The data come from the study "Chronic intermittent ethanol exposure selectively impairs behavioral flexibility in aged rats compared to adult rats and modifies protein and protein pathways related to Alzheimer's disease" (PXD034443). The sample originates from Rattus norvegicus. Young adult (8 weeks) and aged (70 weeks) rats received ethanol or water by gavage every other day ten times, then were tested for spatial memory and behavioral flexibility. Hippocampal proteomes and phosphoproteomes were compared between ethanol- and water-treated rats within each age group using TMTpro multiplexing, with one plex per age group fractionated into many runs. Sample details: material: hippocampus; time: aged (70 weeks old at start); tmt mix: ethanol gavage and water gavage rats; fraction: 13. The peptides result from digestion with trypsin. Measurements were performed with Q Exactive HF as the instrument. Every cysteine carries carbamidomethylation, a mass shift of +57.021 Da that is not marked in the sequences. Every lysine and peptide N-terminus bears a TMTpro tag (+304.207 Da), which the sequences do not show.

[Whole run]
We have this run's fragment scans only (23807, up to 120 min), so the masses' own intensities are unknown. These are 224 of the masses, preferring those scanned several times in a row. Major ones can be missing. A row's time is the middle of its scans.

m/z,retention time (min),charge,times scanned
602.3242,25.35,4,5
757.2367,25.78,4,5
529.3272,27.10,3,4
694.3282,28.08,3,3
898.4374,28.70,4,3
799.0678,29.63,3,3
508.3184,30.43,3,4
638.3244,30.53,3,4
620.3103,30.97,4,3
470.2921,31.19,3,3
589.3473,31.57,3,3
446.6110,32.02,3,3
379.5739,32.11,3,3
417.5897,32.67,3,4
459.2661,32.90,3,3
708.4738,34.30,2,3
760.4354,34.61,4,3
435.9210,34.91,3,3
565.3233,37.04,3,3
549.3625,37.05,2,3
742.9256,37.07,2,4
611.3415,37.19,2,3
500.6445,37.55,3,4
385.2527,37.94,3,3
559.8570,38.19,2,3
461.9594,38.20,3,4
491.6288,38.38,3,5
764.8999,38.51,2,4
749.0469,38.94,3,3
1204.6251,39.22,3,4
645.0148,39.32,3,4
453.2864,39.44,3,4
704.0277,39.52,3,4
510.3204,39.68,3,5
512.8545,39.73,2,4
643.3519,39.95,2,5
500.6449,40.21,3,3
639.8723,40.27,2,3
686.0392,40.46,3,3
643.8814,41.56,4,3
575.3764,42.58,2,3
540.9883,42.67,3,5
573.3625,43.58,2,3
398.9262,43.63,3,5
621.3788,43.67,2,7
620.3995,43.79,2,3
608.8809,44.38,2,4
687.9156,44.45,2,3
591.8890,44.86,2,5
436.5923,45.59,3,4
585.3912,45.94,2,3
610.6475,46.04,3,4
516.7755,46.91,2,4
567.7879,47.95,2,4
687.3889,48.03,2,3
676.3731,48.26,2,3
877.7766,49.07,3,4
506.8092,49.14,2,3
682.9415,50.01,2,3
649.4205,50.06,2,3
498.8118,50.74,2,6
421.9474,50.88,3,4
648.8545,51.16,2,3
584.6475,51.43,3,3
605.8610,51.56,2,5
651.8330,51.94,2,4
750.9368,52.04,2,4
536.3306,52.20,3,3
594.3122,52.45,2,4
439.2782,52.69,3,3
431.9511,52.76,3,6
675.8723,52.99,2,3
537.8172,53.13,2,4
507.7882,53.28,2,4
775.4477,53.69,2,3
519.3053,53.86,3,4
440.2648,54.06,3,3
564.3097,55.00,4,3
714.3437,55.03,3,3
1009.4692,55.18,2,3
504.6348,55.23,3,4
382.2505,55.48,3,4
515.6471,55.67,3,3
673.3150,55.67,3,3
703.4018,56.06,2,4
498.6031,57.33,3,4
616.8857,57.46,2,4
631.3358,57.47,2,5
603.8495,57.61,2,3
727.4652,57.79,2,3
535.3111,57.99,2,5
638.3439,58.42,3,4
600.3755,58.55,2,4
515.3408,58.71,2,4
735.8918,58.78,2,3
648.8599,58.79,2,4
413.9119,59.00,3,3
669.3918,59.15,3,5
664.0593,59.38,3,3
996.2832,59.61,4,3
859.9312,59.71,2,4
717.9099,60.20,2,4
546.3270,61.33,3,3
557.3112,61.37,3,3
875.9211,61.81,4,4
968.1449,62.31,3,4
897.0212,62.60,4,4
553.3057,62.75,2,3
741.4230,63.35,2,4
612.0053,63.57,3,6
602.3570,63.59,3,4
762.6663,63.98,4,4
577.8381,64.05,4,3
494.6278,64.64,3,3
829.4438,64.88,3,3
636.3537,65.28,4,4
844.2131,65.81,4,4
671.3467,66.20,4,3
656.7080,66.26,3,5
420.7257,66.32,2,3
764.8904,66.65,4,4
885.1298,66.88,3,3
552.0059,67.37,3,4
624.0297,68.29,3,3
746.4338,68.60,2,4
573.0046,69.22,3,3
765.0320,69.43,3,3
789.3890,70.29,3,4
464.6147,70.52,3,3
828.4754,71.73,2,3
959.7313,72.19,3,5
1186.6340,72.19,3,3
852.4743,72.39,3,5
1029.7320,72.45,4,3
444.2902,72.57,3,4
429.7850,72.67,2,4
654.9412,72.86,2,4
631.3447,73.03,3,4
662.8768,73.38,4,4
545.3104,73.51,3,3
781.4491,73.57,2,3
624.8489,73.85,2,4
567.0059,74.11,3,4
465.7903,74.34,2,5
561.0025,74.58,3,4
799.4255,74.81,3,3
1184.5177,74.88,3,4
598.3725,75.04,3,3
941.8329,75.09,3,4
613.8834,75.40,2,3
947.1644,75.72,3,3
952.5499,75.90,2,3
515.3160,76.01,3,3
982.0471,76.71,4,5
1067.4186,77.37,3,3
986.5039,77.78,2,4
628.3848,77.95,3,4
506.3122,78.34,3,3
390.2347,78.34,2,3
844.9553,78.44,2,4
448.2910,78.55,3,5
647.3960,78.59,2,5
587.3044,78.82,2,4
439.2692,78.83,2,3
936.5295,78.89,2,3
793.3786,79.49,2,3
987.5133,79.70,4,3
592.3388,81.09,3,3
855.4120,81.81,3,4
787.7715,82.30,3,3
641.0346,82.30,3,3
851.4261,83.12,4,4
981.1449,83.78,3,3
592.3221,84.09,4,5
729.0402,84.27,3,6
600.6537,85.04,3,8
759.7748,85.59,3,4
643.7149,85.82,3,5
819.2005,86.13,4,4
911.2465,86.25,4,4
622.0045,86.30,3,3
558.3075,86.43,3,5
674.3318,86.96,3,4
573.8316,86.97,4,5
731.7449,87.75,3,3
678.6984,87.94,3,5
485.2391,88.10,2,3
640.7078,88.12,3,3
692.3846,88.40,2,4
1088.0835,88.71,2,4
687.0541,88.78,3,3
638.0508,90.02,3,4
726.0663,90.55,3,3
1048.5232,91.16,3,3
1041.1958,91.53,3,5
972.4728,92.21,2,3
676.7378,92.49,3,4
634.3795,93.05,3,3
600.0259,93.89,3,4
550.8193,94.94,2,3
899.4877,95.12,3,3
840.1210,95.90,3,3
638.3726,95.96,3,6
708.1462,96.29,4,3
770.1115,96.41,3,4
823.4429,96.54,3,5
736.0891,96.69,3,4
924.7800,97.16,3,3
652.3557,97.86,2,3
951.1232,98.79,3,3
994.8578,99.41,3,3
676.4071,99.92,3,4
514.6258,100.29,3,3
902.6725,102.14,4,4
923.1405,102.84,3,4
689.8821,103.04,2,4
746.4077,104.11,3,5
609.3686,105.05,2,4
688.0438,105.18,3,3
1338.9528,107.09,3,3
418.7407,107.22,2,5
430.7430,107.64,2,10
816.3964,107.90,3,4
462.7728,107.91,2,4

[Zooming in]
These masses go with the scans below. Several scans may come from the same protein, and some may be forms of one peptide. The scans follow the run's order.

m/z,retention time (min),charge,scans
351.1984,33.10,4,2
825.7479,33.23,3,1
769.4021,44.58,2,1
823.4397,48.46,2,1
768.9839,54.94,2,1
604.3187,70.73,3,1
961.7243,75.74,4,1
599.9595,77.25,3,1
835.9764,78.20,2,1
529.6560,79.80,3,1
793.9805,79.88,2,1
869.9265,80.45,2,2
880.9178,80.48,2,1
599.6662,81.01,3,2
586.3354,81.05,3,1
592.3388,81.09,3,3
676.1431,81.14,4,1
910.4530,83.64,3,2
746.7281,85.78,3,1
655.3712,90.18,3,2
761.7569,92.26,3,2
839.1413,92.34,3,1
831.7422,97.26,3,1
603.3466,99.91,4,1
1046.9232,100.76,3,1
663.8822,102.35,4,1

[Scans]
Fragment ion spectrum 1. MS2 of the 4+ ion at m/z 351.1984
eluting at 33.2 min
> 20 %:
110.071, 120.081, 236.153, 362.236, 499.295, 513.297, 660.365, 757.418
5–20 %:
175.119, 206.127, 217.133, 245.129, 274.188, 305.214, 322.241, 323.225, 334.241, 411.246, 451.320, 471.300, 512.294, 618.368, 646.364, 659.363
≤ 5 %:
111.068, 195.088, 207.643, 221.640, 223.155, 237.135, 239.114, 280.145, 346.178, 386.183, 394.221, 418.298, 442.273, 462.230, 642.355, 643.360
Peak identities:
175.119	y(1)
274.188	y(2)
411.246	y(3)
206.127	y(3)^2
512.294	y(4)
659.363	y(5)
362.236	b(1)
499.295	b(2)
646.364	b(3)
394.221	y(3)-17
334.241	a(1)
471.300	a(2)
618.368	a(3)
217.133	FP-28 internal
237.135	HV internal
239.114	TH internal
245.129	FP internal
346.178	PFT internal
386.183	FTH internal
110.071	H immonium
120.081	F immonium
305.214	cleaved tag
Top candidate: GHFPFTHVR
Reliability: 99%
Source protein: Adapter molecule crk (Crk, Q63768)

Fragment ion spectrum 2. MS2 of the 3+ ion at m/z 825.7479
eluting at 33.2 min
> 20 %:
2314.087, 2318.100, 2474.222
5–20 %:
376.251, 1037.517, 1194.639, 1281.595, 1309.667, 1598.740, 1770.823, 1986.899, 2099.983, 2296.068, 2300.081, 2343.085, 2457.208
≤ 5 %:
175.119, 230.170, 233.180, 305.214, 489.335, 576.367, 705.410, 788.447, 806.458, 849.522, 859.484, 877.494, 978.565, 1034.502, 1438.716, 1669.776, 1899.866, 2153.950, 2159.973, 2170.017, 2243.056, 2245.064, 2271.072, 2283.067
Peak identities:
175.119	y(1)
849.522	y(4)
978.565	y(5)
1194.639	y(7)
1309.667	y(8)
1438.716	y(9)
1598.740	y(10)
1669.776	y(11)
1770.823	y(12)
1899.866	y(13)
1986.899	y(14)
2099.983	y(15)
376.251	b(1)
489.335	b(2)
576.367	b(3)
705.410	b(4)
806.458	b(5)
877.494	b(6)
1037.517	b(7)
1281.595	b(9)
788.447	b(5)-18
859.484	b(6)-18
305.214	cleaved tag
Top candidate: ALSETACEDSEENKQR
Reliability: 99%
Source protein: Volume-regulated anion channel subunit LRRC8D (Lrrc8d, Q5U308)

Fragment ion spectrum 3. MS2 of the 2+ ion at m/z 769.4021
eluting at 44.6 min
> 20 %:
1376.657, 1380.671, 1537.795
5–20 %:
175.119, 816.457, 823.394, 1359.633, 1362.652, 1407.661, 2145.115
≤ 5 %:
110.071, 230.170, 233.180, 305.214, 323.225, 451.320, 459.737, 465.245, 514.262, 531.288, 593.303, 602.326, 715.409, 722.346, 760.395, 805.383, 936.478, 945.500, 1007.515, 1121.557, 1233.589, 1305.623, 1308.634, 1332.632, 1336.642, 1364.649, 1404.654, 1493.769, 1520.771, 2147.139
Peak identities:
175.119	y(1)
531.288	y(4)
602.326	y(5)
715.409	y(6)
816.457	y(7)
945.500	y(8)
465.245	b(1)
593.303	b(2)
722.346	b(3)
823.394	b(4)
936.478	b(5)
1007.515	b(6)
1121.557	b(7)
514.262	y(4)-17
805.383	b(4)-18
760.395	precursor-18^2
1537.795	precursor
305.214	cleaved tag
Top candidate: CQETIANLER
Reliability: 90%
Source protein: Activity-regulated cytoskeleton-associated protein (Arc, Q63053)

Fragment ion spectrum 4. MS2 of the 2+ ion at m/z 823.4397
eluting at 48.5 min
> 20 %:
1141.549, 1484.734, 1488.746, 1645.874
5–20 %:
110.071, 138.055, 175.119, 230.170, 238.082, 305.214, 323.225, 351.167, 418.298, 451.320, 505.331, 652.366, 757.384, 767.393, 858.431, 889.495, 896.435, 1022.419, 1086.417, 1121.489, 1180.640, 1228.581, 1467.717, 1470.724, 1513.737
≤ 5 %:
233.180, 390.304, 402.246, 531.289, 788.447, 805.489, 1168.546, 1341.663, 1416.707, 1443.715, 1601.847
Peak identities:
175.119	y(1)
402.246	y(3)
531.289	y(4)
757.384	y(6)
858.431	y(7)
1141.549	y(10)
1228.581	y(11)
418.298	b(1)
505.331	b(2)
788.447	b(5)
889.495	b(6)
390.304	a(1)
1645.874	precursor
305.214	cleaved tag
Top candidate: LSPGETPEENLR
Reliability: 99%
Source protein: RGD1309543 protein (Ppp1r18, G3V629)
Likely interfering peptide: M[Oxidation]TVDESGQLVSCSM[Oxidation]DDTVR/3 at m/z 822.71, with b(3) 652.366, b(4) 767.393, b(5) 896.435, y(9) 1086.417, b(8) 1168.546

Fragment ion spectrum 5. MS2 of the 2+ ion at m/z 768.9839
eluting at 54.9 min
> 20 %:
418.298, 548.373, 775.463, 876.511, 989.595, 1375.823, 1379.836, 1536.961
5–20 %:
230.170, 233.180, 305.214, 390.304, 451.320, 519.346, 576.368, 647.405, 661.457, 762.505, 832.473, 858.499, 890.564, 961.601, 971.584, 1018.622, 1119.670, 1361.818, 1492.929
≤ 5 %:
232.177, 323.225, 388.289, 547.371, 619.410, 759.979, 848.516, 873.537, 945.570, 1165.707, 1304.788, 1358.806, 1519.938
Peak identities:
451.320	y(1)
548.373	y(2)
661.457	y(3)
762.505	y(4)
890.564	y(5)
961.601	y(6)
1018.622	y(7)
1119.670	y(8)
418.298	b(1)
519.346	b(2)
576.368	b(3)
647.405	b(4)
775.463	b(5)
876.511	b(6)
989.595	b(7)
873.537	y(5)-17
858.499	b(6)-18
971.584	b(7)-18
390.304	a(1)
619.410	a(4)
848.516	a(6)
759.979	precursor-18^2
1536.961	precursor
305.214	cleaved tag
Top candidate: ITGAQTLPK
Reliability: 99%
Source protein: Volume-regulated anion channel subunit LRRC8D (Lrrc8d, Q5U308)

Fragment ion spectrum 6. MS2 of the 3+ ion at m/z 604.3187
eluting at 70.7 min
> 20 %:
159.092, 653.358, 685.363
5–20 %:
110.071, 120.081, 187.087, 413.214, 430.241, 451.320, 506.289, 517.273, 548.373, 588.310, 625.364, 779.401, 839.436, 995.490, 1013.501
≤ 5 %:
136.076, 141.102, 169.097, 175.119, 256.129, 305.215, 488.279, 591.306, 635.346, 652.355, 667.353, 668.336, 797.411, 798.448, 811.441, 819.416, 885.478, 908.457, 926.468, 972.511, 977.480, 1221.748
Peak identities:
175.119	y(1)
430.241	y(4)
517.273	y(5)
588.310	y(6)
685.363	y(7)
798.448	y(8)
885.478	y(9)
972.511	y(10)
506.289	b(3)
653.358	b(4)
839.436	b(5)
926.468	b(6)
1013.501	b(7)
413.214	y(4)-17
667.353	y(7)-18
668.336	y(7)-17
488.279	b(3)-18
635.346	b(4)-18
908.457	b(6)-18
995.490	b(7)-18
625.364	a(4)
811.441	a(5)
141.102	PA-28 internal
169.097	PA internal
256.129	PAS internal
120.081	F immonium
159.092	W immonium
305.215	cleaved tag
Top candidate: GGSFWSSIPASPASR
Reliability: 99%
Source protein: Triple functional domain protein (Trio, F1M0Z1)

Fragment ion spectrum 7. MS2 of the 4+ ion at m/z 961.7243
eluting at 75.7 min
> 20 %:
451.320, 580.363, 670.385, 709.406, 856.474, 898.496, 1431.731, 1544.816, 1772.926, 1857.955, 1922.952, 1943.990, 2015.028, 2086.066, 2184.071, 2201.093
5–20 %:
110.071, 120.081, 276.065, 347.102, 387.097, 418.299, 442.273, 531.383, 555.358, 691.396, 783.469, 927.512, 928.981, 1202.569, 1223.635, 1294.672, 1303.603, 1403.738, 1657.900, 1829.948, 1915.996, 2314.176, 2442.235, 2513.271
Peak identities:
451.320	y(1)
580.363	y(2)
709.406	y(3)
856.474	y(4)
927.512	y(5)
1202.569	y(7)
442.273	b(1)
555.358	b(2)
670.385	b(3)
783.469	b(4)
898.496	b(5)
1223.635	b(8)
1294.672	b(9)
1431.731	b(10)
1544.816	b(11)
1657.900	b(12)
1772.926	b(13)
1829.948	b(14)
1943.990	b(15)
2015.028	b(16)
2086.066	b(17)
2201.093	b(18)
2314.176	b(19)
2442.235	b(20)
2513.271	b(21)
691.396	y(3)-18
2184.071	b(18)-17
1403.738	a(10)
1915.996	a(15)
276.065	CD internal
347.102	CDA internal
110.071	H immonium
120.081	F immonium
Top candidate: HIDIDPNNAHILDGNAADLQAECDAFEEK
Reliability: 99%
Source protein: Glucosamine-6-phosphate isomerase (Gnpda2, F7FL82)

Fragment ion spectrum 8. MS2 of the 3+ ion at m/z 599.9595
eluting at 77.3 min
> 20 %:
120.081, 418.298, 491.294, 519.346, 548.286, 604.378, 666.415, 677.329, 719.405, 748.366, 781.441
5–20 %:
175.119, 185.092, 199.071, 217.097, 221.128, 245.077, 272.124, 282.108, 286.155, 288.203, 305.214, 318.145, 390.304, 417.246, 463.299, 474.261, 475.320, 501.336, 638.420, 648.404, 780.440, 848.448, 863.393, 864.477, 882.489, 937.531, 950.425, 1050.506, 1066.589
Peak identities:
175.119	y(1)
288.203	y(2)
417.246	y(3)
548.286	y(4)
677.329	y(5)
748.366	y(6)
863.393	y(7)
950.425	y(8)
491.294	b(1)
604.378	b(2)
719.405	b(3)
848.448	b(4)
1050.506	b(6)
463.299	a(1)
305.214	cleaved tag
Top candidate: WLDESDAEMELR
Reliability: 99%
Source protein: Very-long-chain (3R)-3-hydroxyacyl-CoA dehydratase (Hacd3, A6J5D7)

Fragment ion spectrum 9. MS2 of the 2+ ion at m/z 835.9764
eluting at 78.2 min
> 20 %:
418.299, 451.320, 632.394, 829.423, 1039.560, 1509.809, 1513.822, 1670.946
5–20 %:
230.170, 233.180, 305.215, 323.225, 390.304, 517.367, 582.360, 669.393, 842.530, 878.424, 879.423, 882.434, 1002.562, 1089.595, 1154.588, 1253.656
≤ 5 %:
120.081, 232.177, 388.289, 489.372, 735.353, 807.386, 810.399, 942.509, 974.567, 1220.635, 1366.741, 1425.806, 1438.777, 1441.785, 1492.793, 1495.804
Peak identities:
451.320	y(1)
582.360	y(2)
669.393	y(3)
829.423	y(4)
942.509	y(5)
1039.560	y(6)
1154.588	y(7)
1253.656	y(8)
418.299	b(1)
517.367	b(2)
632.394	b(3)
842.530	b(5)
1002.562	b(6)
1089.595	b(7)
1220.635	b(8)
390.304	a(1)
489.372	a(2)
974.567	a(6)
1670.946	precursor
305.215	cleaved tag
Top candidate: LVDPLCSMK
Reliability: 99%
Source protein: Glucosamine-6-phosphate isomerase (Gnpda2, F7FL82)

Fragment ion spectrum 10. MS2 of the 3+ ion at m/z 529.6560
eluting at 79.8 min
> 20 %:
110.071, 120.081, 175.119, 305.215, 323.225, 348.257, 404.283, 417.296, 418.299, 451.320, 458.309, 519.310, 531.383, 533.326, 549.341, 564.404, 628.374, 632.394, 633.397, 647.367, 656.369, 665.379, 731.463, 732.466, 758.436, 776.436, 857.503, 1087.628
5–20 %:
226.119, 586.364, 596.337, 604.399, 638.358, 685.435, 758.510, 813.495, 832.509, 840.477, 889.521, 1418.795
Peak identities:
175.119	y(1)
458.309	y(4)
418.299	b(1)
533.326	b(2)
632.394	b(3)
731.463	b(4)
519.310	y(10)-17^2
604.399	a(3)
305.215	cleaved tag
Top candidate: IDVVVNNAGILR
Reliability: 99%
Source protein: Peroxisomal multifunctional enzyme type 2 (Hsd17b4, P97852)

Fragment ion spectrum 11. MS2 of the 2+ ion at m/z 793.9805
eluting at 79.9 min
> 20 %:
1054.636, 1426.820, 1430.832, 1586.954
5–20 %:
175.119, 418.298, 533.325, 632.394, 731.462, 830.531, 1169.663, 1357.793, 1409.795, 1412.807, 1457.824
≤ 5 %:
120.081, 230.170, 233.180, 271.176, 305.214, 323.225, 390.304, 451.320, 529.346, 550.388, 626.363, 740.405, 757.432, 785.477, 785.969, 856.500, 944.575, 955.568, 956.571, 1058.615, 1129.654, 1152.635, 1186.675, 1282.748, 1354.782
Same neutral mass as scan 10, in a different charge state and at about the same time. Recurring here: that scan's b(1), b(2), b(3), b(4) and y(1).
Peak identities:
175.119	y(1)
529.346	y(5)
757.432	y(7)
856.500	y(8)
955.568	y(9)
1054.636	y(10)
1169.663	y(11)
418.298	b(1)
533.325	b(2)
632.394	b(3)
731.462	b(4)
830.531	b(5)
944.575	b(6)
1058.615	b(7)
1129.654	b(8)
1186.675	b(9)
271.176	y(2)-17
626.363	y(6)-17
740.405	y(7)-17
1152.635	y(11)-17
390.304	a(1)
1586.954	precursor
305.214	cleaved tag
956.571	y(9) 13C
Top candidate: IDVVVNNAGILR
Reliability: 99%
Source protein: Peroxisomal multifunctional enzyme type 2 (Hsd17b4, P97852)

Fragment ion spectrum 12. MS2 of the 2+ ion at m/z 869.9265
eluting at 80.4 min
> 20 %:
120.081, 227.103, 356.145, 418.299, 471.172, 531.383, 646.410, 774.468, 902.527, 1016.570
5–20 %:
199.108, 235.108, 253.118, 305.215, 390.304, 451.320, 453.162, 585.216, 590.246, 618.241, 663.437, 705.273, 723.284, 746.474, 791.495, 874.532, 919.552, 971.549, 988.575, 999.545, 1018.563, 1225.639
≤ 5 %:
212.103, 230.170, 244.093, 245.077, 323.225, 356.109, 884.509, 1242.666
Peak identities:
253.118	y(2)
723.284	y(6)
418.299	b(1)
531.383	b(2)
646.410	b(3)
774.468	b(4)
902.527	b(5)
1016.570	b(6)
1242.666	b(8)
235.108	y(2)-18
705.273	y(6)-18
884.509	b(5)-18
999.545	b(6)-17
1225.639	b(8)-17
390.304	a(1)
746.474	a(4)
874.532	a(5)
988.575	a(6)
199.108	PE-28 internal
212.103	NP internal
227.103	PE internal
244.093	DQ internal
245.077	ED internal
356.145	PEE internal
471.172	PEED internal
618.241	PEEDF internal
120.081	F immonium
305.215	cleaved tag
Top candidate: LLDQQNPEEDFS
Reliability: 99%
Source protein: Adapter molecule crk (Crk, Q63768)

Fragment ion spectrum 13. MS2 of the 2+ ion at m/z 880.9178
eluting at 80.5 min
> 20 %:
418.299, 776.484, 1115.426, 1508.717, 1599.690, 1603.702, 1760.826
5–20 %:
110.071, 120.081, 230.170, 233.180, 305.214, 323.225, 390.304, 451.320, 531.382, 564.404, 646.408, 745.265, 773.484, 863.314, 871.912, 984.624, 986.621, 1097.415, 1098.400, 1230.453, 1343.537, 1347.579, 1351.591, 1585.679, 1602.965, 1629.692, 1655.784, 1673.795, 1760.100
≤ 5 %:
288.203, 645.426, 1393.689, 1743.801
Against scan 12, this peptide measures about 21.98 Da heavier. The peaks in common include scan 12's b(1), b(2) and b(3). Moved by the same mass: that scan's y(6) to 745.265.
Peak identities:
745.265	y(6)
1115.426	y(9)
1230.453	y(10)
1343.537	y(11)
418.299	b(1)
531.382	b(2)
646.408	b(3)
1393.689	b(9)
1508.717	b(10)
1655.784	b(11)
1097.415	y(9)-18
1098.400	y(9)-17
390.304	a(1)
871.912	precursor-18^2
1760.826	precursor
120.081	F immonium
305.214	cleaved tag
Top candidate: LLDQQNPEEDFS plus a sodium ion in place of a proton (+21.982 Da), site not determined
Reliability: 90%
Source protein: Adapter molecule crk (Crk, Q63768)

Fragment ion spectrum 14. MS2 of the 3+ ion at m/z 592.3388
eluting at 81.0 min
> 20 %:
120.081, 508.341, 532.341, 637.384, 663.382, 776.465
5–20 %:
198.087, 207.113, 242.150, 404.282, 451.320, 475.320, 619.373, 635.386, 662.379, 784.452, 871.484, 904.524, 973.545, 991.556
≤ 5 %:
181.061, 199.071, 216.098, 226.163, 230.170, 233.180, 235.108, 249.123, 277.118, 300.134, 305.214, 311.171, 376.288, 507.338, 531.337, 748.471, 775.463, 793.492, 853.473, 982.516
Peak identities:
451.320	y(1)
226.163	y(1)^2
508.341	y(2)
637.384	y(3)
784.452	y(4)
871.484	y(5)
404.282	b(1)
475.320	b(2)
532.341	b(3)
663.382	b(4)
776.465	b(5)
904.524	b(6)
991.556	b(7)
619.373	y(3)-18
853.473	y(5)-18
982.516	y(6)-17
973.545	b(7)-18
376.288	a(1)
635.386	a(4)
748.471	a(5)
198.087	QS-18 internal
207.113	SF-28 internal
216.098	QS internal
235.108	SF internal
242.150	LQ internal
249.123	FE-28 internal
277.118	FE internal
120.081	F immonium
305.214	cleaved tag
Top candidate: VAGMLQSFEGK
Reliability: 99%
Source protein: NADH-ubiquinone oxidoreductase 75 kDa subunit, mitochondrial (Ndufs1, Q66HF1)

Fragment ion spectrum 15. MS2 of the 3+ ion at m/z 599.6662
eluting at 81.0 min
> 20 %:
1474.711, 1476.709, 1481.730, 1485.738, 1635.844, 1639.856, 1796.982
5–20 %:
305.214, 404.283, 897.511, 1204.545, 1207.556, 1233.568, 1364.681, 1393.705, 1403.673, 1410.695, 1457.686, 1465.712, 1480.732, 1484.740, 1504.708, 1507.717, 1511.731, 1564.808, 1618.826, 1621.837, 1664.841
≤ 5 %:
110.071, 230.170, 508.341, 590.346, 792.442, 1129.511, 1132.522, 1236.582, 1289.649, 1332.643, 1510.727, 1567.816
Peak identities: -
Top candidate: not identified

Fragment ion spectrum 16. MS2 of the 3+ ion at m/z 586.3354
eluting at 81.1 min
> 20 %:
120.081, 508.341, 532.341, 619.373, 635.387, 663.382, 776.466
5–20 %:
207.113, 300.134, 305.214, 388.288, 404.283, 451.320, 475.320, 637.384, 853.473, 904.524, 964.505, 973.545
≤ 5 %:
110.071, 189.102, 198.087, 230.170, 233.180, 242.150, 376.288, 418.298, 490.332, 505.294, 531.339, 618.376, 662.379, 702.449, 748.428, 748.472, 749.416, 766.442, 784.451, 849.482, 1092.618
Peak identities: -
Top candidate: unknown

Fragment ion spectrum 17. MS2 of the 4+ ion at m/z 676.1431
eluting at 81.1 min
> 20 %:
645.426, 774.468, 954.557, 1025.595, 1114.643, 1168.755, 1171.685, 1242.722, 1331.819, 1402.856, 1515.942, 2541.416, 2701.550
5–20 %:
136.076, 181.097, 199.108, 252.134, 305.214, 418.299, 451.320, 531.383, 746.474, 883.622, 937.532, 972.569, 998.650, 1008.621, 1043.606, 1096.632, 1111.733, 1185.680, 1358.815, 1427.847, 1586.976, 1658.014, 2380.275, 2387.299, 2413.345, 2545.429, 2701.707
Peak identities: -
Top candidate: unknown

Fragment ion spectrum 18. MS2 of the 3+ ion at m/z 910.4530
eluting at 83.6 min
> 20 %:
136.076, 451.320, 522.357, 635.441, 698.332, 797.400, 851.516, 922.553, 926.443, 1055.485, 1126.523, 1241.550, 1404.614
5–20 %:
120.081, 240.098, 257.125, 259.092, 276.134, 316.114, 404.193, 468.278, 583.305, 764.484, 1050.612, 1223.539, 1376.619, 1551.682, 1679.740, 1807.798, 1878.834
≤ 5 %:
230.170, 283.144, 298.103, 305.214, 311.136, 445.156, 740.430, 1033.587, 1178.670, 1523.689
Peak identities:
451.320	y(1)
522.357	y(2)
635.441	y(3)
764.484	y(4)
851.516	y(5)
922.553	y(6)
1050.612	y(7)
1178.670	y(8)
468.278	b(1)
583.305	b(2)
698.332	b(3)
797.400	b(4)
926.443	b(5)
1055.485	b(6)
1126.523	b(7)
1241.550	b(8)
1404.614	b(9)
1551.682	b(10)
1679.740	b(11)
1807.798	b(12)
1878.834	b(13)
1033.587	y(7)-17
1223.539	b(8)-18
1376.619	a(9)
1523.689	a(10)
257.125	QQ internal
259.092	EE internal
276.134	FQ internal
283.144	YF-28 internal
298.103	EAN[Deamidated]-18 internal
311.136	YF internal
316.114	EAN[Deamidated] internal
404.193	FQQ internal
445.156	EEAN[Deamidated] internal
120.081	F immonium
136.076	Y immonium
305.214	cleaved tag
Top candidate: YDDVEEAN[Deamidated]YFQQASELAK
Reliability: 99%
Source protein: NADH-ubiquinone oxidoreductase 75 kDa subunit, mitochondrial (Ndufs1, Q66HF1)

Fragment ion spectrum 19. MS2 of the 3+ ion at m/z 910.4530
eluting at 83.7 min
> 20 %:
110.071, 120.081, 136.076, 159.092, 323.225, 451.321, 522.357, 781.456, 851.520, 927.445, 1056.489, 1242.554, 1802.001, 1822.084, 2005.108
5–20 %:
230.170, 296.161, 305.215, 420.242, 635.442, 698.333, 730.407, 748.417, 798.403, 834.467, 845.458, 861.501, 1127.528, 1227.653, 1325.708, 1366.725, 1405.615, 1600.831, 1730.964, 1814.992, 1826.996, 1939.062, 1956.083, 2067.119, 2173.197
Peak identities:
451.321	y(1)
522.357	y(2)
635.442	y(3)
851.520	y(5)
698.333	b(3)
120.081	F immonium
136.076	Y immonium
305.215	cleaved tag
Top candidate: YDDVEEAN[Deamidated]YFQQASELAK
Reliability: 45%
Close rivals: YDDVEEANYFQ[Deamidated]QASELAK - 10%; YDDVEEANYFQQ[Deamidated]ASELAK - 5%
Source protein: NADH-ubiquinone oxidoreductase 75 kDa subunit, mitochondrial (Ndufs1, Q66HF1), if the peptide is right

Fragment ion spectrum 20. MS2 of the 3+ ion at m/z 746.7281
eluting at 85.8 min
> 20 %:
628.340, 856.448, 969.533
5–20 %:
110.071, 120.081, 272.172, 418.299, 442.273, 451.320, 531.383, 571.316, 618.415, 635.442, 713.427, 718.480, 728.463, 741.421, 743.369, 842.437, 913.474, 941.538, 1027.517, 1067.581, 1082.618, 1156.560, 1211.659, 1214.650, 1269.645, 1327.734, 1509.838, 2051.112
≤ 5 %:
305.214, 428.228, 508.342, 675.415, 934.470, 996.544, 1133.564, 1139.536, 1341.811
Peak identities:
272.172	y(2)
743.369	y(6)
842.437	y(7)
913.474	y(8)
1027.517	y(9)
1156.560	y(10)
1269.645	y(11)
442.273	b(1)
571.316	b(2)
628.340	b(3)
741.421	b(4)
856.448	b(5)
969.533	b(6)
1082.618	b(7)
1211.659	b(8)
1139.536	y(10)-17
713.427	a(4)
941.538	a(6)
110.071	H immonium
305.214	cleaved tag
Top candidate: HEGLDIIENAVDNLEPR
Reliability: 99%
Source protein: SLIT-ROBO Rho GTPase-activating protein 1 (Srgap1, F1M287)

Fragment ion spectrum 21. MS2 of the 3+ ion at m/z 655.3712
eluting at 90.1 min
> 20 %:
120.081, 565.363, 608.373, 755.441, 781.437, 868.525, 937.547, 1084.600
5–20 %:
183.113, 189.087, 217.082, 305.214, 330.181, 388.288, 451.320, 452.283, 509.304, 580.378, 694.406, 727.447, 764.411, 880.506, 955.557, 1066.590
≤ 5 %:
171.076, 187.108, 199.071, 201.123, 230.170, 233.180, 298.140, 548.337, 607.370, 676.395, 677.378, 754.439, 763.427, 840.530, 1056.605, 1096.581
Peak identities:
451.320	y(1)
565.363	y(2)
694.406	y(3)
781.437	y(4)
880.506	y(5)
1096.581	y(7)
452.283	b(1)
509.304	b(2)
608.373	b(3)
755.441	b(4)
868.525	b(5)
955.557	b(6)
1084.600	b(7)
548.337	y(2)-17
676.395	y(3)-18
677.378	y(3)-17
763.427	y(4)-18
764.411	y(4)-17
937.547	b(6)-18
1066.590	b(7)-18
580.378	a(3)
727.447	a(4)
840.530	a(5)
1056.605	a(7)
183.113	LS-18 internal
187.108	VS internal
189.087	SE-28 internal
199.071	SE-18 internal
201.123	LS internal
217.082	SE internal
120.081	F immonium
305.214	cleaved tag
Top candidate: FGVFLSEVSENK
Reliability: 99%
Source protein: Volume-regulated anion channel subunit LRRC8D (Lrrc8d, Q5U308)

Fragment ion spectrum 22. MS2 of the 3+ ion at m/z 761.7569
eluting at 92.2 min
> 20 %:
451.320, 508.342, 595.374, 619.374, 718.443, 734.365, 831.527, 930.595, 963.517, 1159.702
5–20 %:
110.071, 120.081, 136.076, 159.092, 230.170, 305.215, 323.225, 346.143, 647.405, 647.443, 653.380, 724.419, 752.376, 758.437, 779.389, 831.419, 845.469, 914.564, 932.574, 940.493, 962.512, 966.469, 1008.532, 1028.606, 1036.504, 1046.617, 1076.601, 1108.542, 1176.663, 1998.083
Peak identities:
451.320	y(1)
508.342	y(2)
595.374	y(3)
758.437	y(4)
845.469	y(5)
1008.532	y(6)
619.374	b(4)
718.443	b(5)
831.527	b(6)
930.595	b(7)
1176.663	b(9)
346.143	VMD internal
136.076	Y immonium
305.215	cleaved tag
Top candidate: GSGIVIVMDVYSYSGK
Reliability: 99%
Source protein: Peroxisomal multifunctional enzyme type 2 (Hsd17b4, P97852)

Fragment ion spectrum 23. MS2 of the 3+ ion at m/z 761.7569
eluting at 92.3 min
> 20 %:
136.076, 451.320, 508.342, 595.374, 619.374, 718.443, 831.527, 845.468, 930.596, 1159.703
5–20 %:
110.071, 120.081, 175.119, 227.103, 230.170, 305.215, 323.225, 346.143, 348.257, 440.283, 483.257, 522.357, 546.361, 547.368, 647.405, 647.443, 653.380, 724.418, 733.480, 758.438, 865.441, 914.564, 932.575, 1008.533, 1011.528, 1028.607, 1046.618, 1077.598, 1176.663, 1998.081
Same precursor as scan 22 and at about the same time. Recurring here: that scan's b(7), b(9), y(1), y(2), y(3), y(4), y(5) and y(6).
Peak identities:
451.320	y(1)
508.342	y(2)
595.374	y(3)
758.438	y(4)
845.468	y(5)
1008.533	y(6)
619.374	b(4)
718.443	b(5)
831.527	b(6)
930.596	b(7)
1176.663	b(9)
346.143	VMD internal
136.076	Y immonium
305.215	cleaved tag
Top candidate: GSGIVIVMDVYSYSGK
Reliability: 99%
Source protein: Peroxisomal multifunctional enzyme type 2 (Hsd17b4, P97852)

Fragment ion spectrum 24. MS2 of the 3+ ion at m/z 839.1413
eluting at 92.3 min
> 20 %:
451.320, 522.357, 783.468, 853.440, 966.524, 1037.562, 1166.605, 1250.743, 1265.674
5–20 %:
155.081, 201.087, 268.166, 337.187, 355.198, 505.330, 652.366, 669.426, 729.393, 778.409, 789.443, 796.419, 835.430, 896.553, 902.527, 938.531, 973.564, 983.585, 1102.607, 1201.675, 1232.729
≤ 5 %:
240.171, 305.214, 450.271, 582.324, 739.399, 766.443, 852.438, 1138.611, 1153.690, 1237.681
Peak identities:
451.320	y(1)
522.357	y(2)
669.426	y(3)
783.468	y(4)
896.553	y(5)
983.585	y(6)
1153.690	y(8)
1250.743	y(9)
505.330	b(2)
652.366	b(3)
739.399	b(4)
796.419	b(5)
853.440	b(6)
966.524	b(7)
1037.562	b(8)
1166.605	b(9)
1265.674	b(10)
766.443	y(4)-17
1232.729	y(9)-18
778.409	b(5)-18
789.443	b(6)-64
835.430	b(6)-18
902.527	b(7)-64
973.564	b(8)-64
1102.607	b(9)-64
1201.675	b(10)-64
938.531	a(7)
1138.611	a(9)
1237.681	a(10)
155.081	PG internal
201.087	AE internal
268.166	PGL internal
355.198	PGLS internal
582.324	PGLSIN internal
305.214	cleaved tag
Top candidate: SLM[Oxidation]SGGLAEVPGLSINFAK
Reliability: 99%
Source protein: Peroxisomal multifunctional enzyme type 2 (Hsd17b4, P97852)

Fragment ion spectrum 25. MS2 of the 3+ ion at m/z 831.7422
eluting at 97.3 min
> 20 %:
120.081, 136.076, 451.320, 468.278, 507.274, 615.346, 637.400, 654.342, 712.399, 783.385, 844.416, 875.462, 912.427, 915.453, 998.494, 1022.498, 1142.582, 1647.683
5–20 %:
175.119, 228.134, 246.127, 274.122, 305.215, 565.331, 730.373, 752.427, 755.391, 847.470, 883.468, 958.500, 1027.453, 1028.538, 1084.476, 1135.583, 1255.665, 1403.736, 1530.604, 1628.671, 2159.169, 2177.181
Peak identities:
451.320	y(1)
637.400	y(2)
752.427	y(3)
883.468	y(4)
998.494	y(5)
468.278	b(1)
565.331	b(2)
712.399	b(3)
875.462	b(4)
1022.498	b(5)
1135.583	b(6)
958.500	b(5)-64
847.470	a(4)
246.127	CI-28 internal
274.122	CI internal
120.081	F immonium
136.076	Y immonium
305.215	cleaved tag
Top candidate: YPFYM[Oxidation]LSCIDMDWK
Reliability: 99%
Source protein: Very-long-chain (3R)-3-hydroxyacyl-CoA dehydratase (Hacd3, A6J5D7)

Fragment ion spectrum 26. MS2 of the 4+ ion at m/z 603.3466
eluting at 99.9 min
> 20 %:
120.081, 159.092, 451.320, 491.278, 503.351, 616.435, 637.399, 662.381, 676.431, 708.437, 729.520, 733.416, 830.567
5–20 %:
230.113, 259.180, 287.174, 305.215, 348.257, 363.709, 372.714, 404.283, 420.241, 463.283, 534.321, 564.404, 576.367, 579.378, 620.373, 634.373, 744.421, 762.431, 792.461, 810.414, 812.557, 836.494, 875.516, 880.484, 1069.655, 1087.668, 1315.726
Peak identities:
451.320	y(1)
637.399	y(2)
708.437	y(3)
836.494	y(4)
404.283	b(1)
503.351	b(2)
616.435	b(3)
729.520	b(4)
830.567	b(5)
1087.668	b(7)
620.373	y(2)-17
812.557	b(5)-18
1069.655	b(7)-18
1315.726	b(9)-18
230.113	TQ internal
159.092	W immonium
305.215	cleaved tag
Top candidate: VVLLTQEMDAGLQAWK
Reliability: 99%
Source protein: Large ribosomal subunit protein mL52 (Mrpl52, B2RYV8)

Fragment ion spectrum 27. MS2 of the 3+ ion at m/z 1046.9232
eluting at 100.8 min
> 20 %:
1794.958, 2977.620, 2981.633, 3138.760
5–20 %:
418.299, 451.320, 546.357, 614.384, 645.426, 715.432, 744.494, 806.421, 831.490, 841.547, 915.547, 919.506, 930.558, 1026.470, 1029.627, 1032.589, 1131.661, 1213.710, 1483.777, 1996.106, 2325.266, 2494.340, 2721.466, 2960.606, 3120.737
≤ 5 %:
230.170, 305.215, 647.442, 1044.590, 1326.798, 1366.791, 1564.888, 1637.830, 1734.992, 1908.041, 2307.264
Peak identities: -
Top candidate: not identified

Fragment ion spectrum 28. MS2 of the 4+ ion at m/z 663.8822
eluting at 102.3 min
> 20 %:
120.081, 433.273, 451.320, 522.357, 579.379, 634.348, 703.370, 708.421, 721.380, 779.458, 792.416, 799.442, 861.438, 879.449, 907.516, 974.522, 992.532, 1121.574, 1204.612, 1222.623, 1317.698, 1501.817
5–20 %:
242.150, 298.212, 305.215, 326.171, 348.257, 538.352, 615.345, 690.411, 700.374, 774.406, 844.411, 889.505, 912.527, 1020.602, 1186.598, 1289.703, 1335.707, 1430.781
Peak identities:
451.320	y(1)
522.357	y(2)
579.379	y(3)
708.421	y(4)
779.458	y(5)
907.516	y(6)
1020.602	y(7)
433.273	b(1)
634.348	b(3)
721.380	b(4)
792.416	b(5)
879.449	b(6)
992.532	b(7)
1121.574	b(8)
1222.623	b(9)
1335.707	b(10)
690.411	y(4)-18
889.505	y(6)-18
703.370	b(4)-18
774.406	b(5)-18
861.438	b(6)-18
974.522	b(7)-18
1204.612	b(9)-18
1317.698	b(10)-18
1430.781	b(11)-18
1501.817	b(12)-18
242.150	LQ internal
298.212	LLA internal
305.215	cleaved tag
Top candidate: QSNSASLETLLALLQAEGAK
Reliability: 99%
Source protein: VPS37B subunit of ESCRT-I (Vps37b, D3ZU64)

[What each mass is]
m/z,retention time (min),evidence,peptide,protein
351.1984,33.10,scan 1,GHFPFTHVR,Crk
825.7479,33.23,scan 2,ALSETACEDSEENKQR,Lrrc8d
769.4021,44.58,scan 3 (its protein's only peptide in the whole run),CQETIANLER,Arc (rests on one peptide)
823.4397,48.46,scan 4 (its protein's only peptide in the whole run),LSPGETPEENLR,Ppp1r18 (rests on one peptide)
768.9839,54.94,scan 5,ITGAQTLPK,Lrrc8d
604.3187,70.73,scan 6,GGSFWSSIPASPASR,Trio
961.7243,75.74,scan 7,HIDIDPNNAHILDGNAADLQAECDAFEEK,Gnpda2
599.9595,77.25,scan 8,WLDESDAEMELR,Hacd3
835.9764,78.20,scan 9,LVDPLCSMK,Gnpda2
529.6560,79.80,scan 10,IDVVVNNAGILR,Hsd17b4
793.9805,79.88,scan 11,IDVVVNNAGILR,Hsd17b4
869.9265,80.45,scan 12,LLDQQNPEEDFS,Crk
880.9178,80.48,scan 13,"LLDQQNPEEDFS plus a sodium ion in place of a proton (+21.982 Da), site not determined",Crk
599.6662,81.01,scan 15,unknown,-
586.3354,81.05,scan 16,unknown,-
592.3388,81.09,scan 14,VAGMLQSFEGK,Ndufs1
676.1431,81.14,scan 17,unknown,-
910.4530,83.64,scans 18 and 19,YDDVEEAN[Deamidated]YFQQASELAK,Ndufs1
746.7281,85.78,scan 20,HEGLDIIENAVDNLEPR,Srgap1
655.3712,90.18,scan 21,FGVFLSEVSENK,Lrrc8d
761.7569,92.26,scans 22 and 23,GSGIVIVMDVYSYSGK,Hsd17b4
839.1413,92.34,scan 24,SLM[Oxidation]SGGLAEVPGLSINFAK,Hsd17b4
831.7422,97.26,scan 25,YPFYM[Oxidation]LSCIDMDWK,Hacd3
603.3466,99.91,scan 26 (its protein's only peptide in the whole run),VVLLTQEMDAGLQAWK,Mrpl52 (rests on one peptide)
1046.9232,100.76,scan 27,unknown,-
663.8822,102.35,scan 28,QSNSASLETLLALLQAEGAK,Vps37b

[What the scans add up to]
- Scans 1, 12 and 13: 2 peptides of Adapter molecule crk (Crk, Q63768). These scans cover residues 284-304 of its 304 residues.
- Scans 2, 5 and 21: 3 peptides of Volume-regulated anion channel subunit LRRC8D (Lrrc8d, Q5U308). These scans cover residues 212-236 and 434-445 of its 858 residues.
- Scans 7 and 9: 2 peptides of Glucosamine-6-phosphate isomerase (Gnpda2, F7FL82). These scans cover residues 96-124 and 265-273 of its 276 residues.
- Scans 8 and 25: 2 peptides of Very-long-chain (3R)-3-hydroxyacyl-CoA dehydratase (Hacd3, A6J5D7). These scans cover residues 110-121 and 259-272 of its 362 residues.
- Scans 10, 11, 22, 23 and 24: 3 peptides of Peroxisomal multifunctional enzyme type 2 (Hsd17b4, P97852). These scans cover residues 93-104, 384-402 and 435-450 of its 735 residues.
- Scans 14 and 18: 2 peptides of NADH-ubiquinone oxidoreductase 75 kDa subunit, mitochondrial (Ndufs1, Q66HF1). These scans cover residues 326-336 and 656-673 of its 727 residues. Scan 19 may belong here too.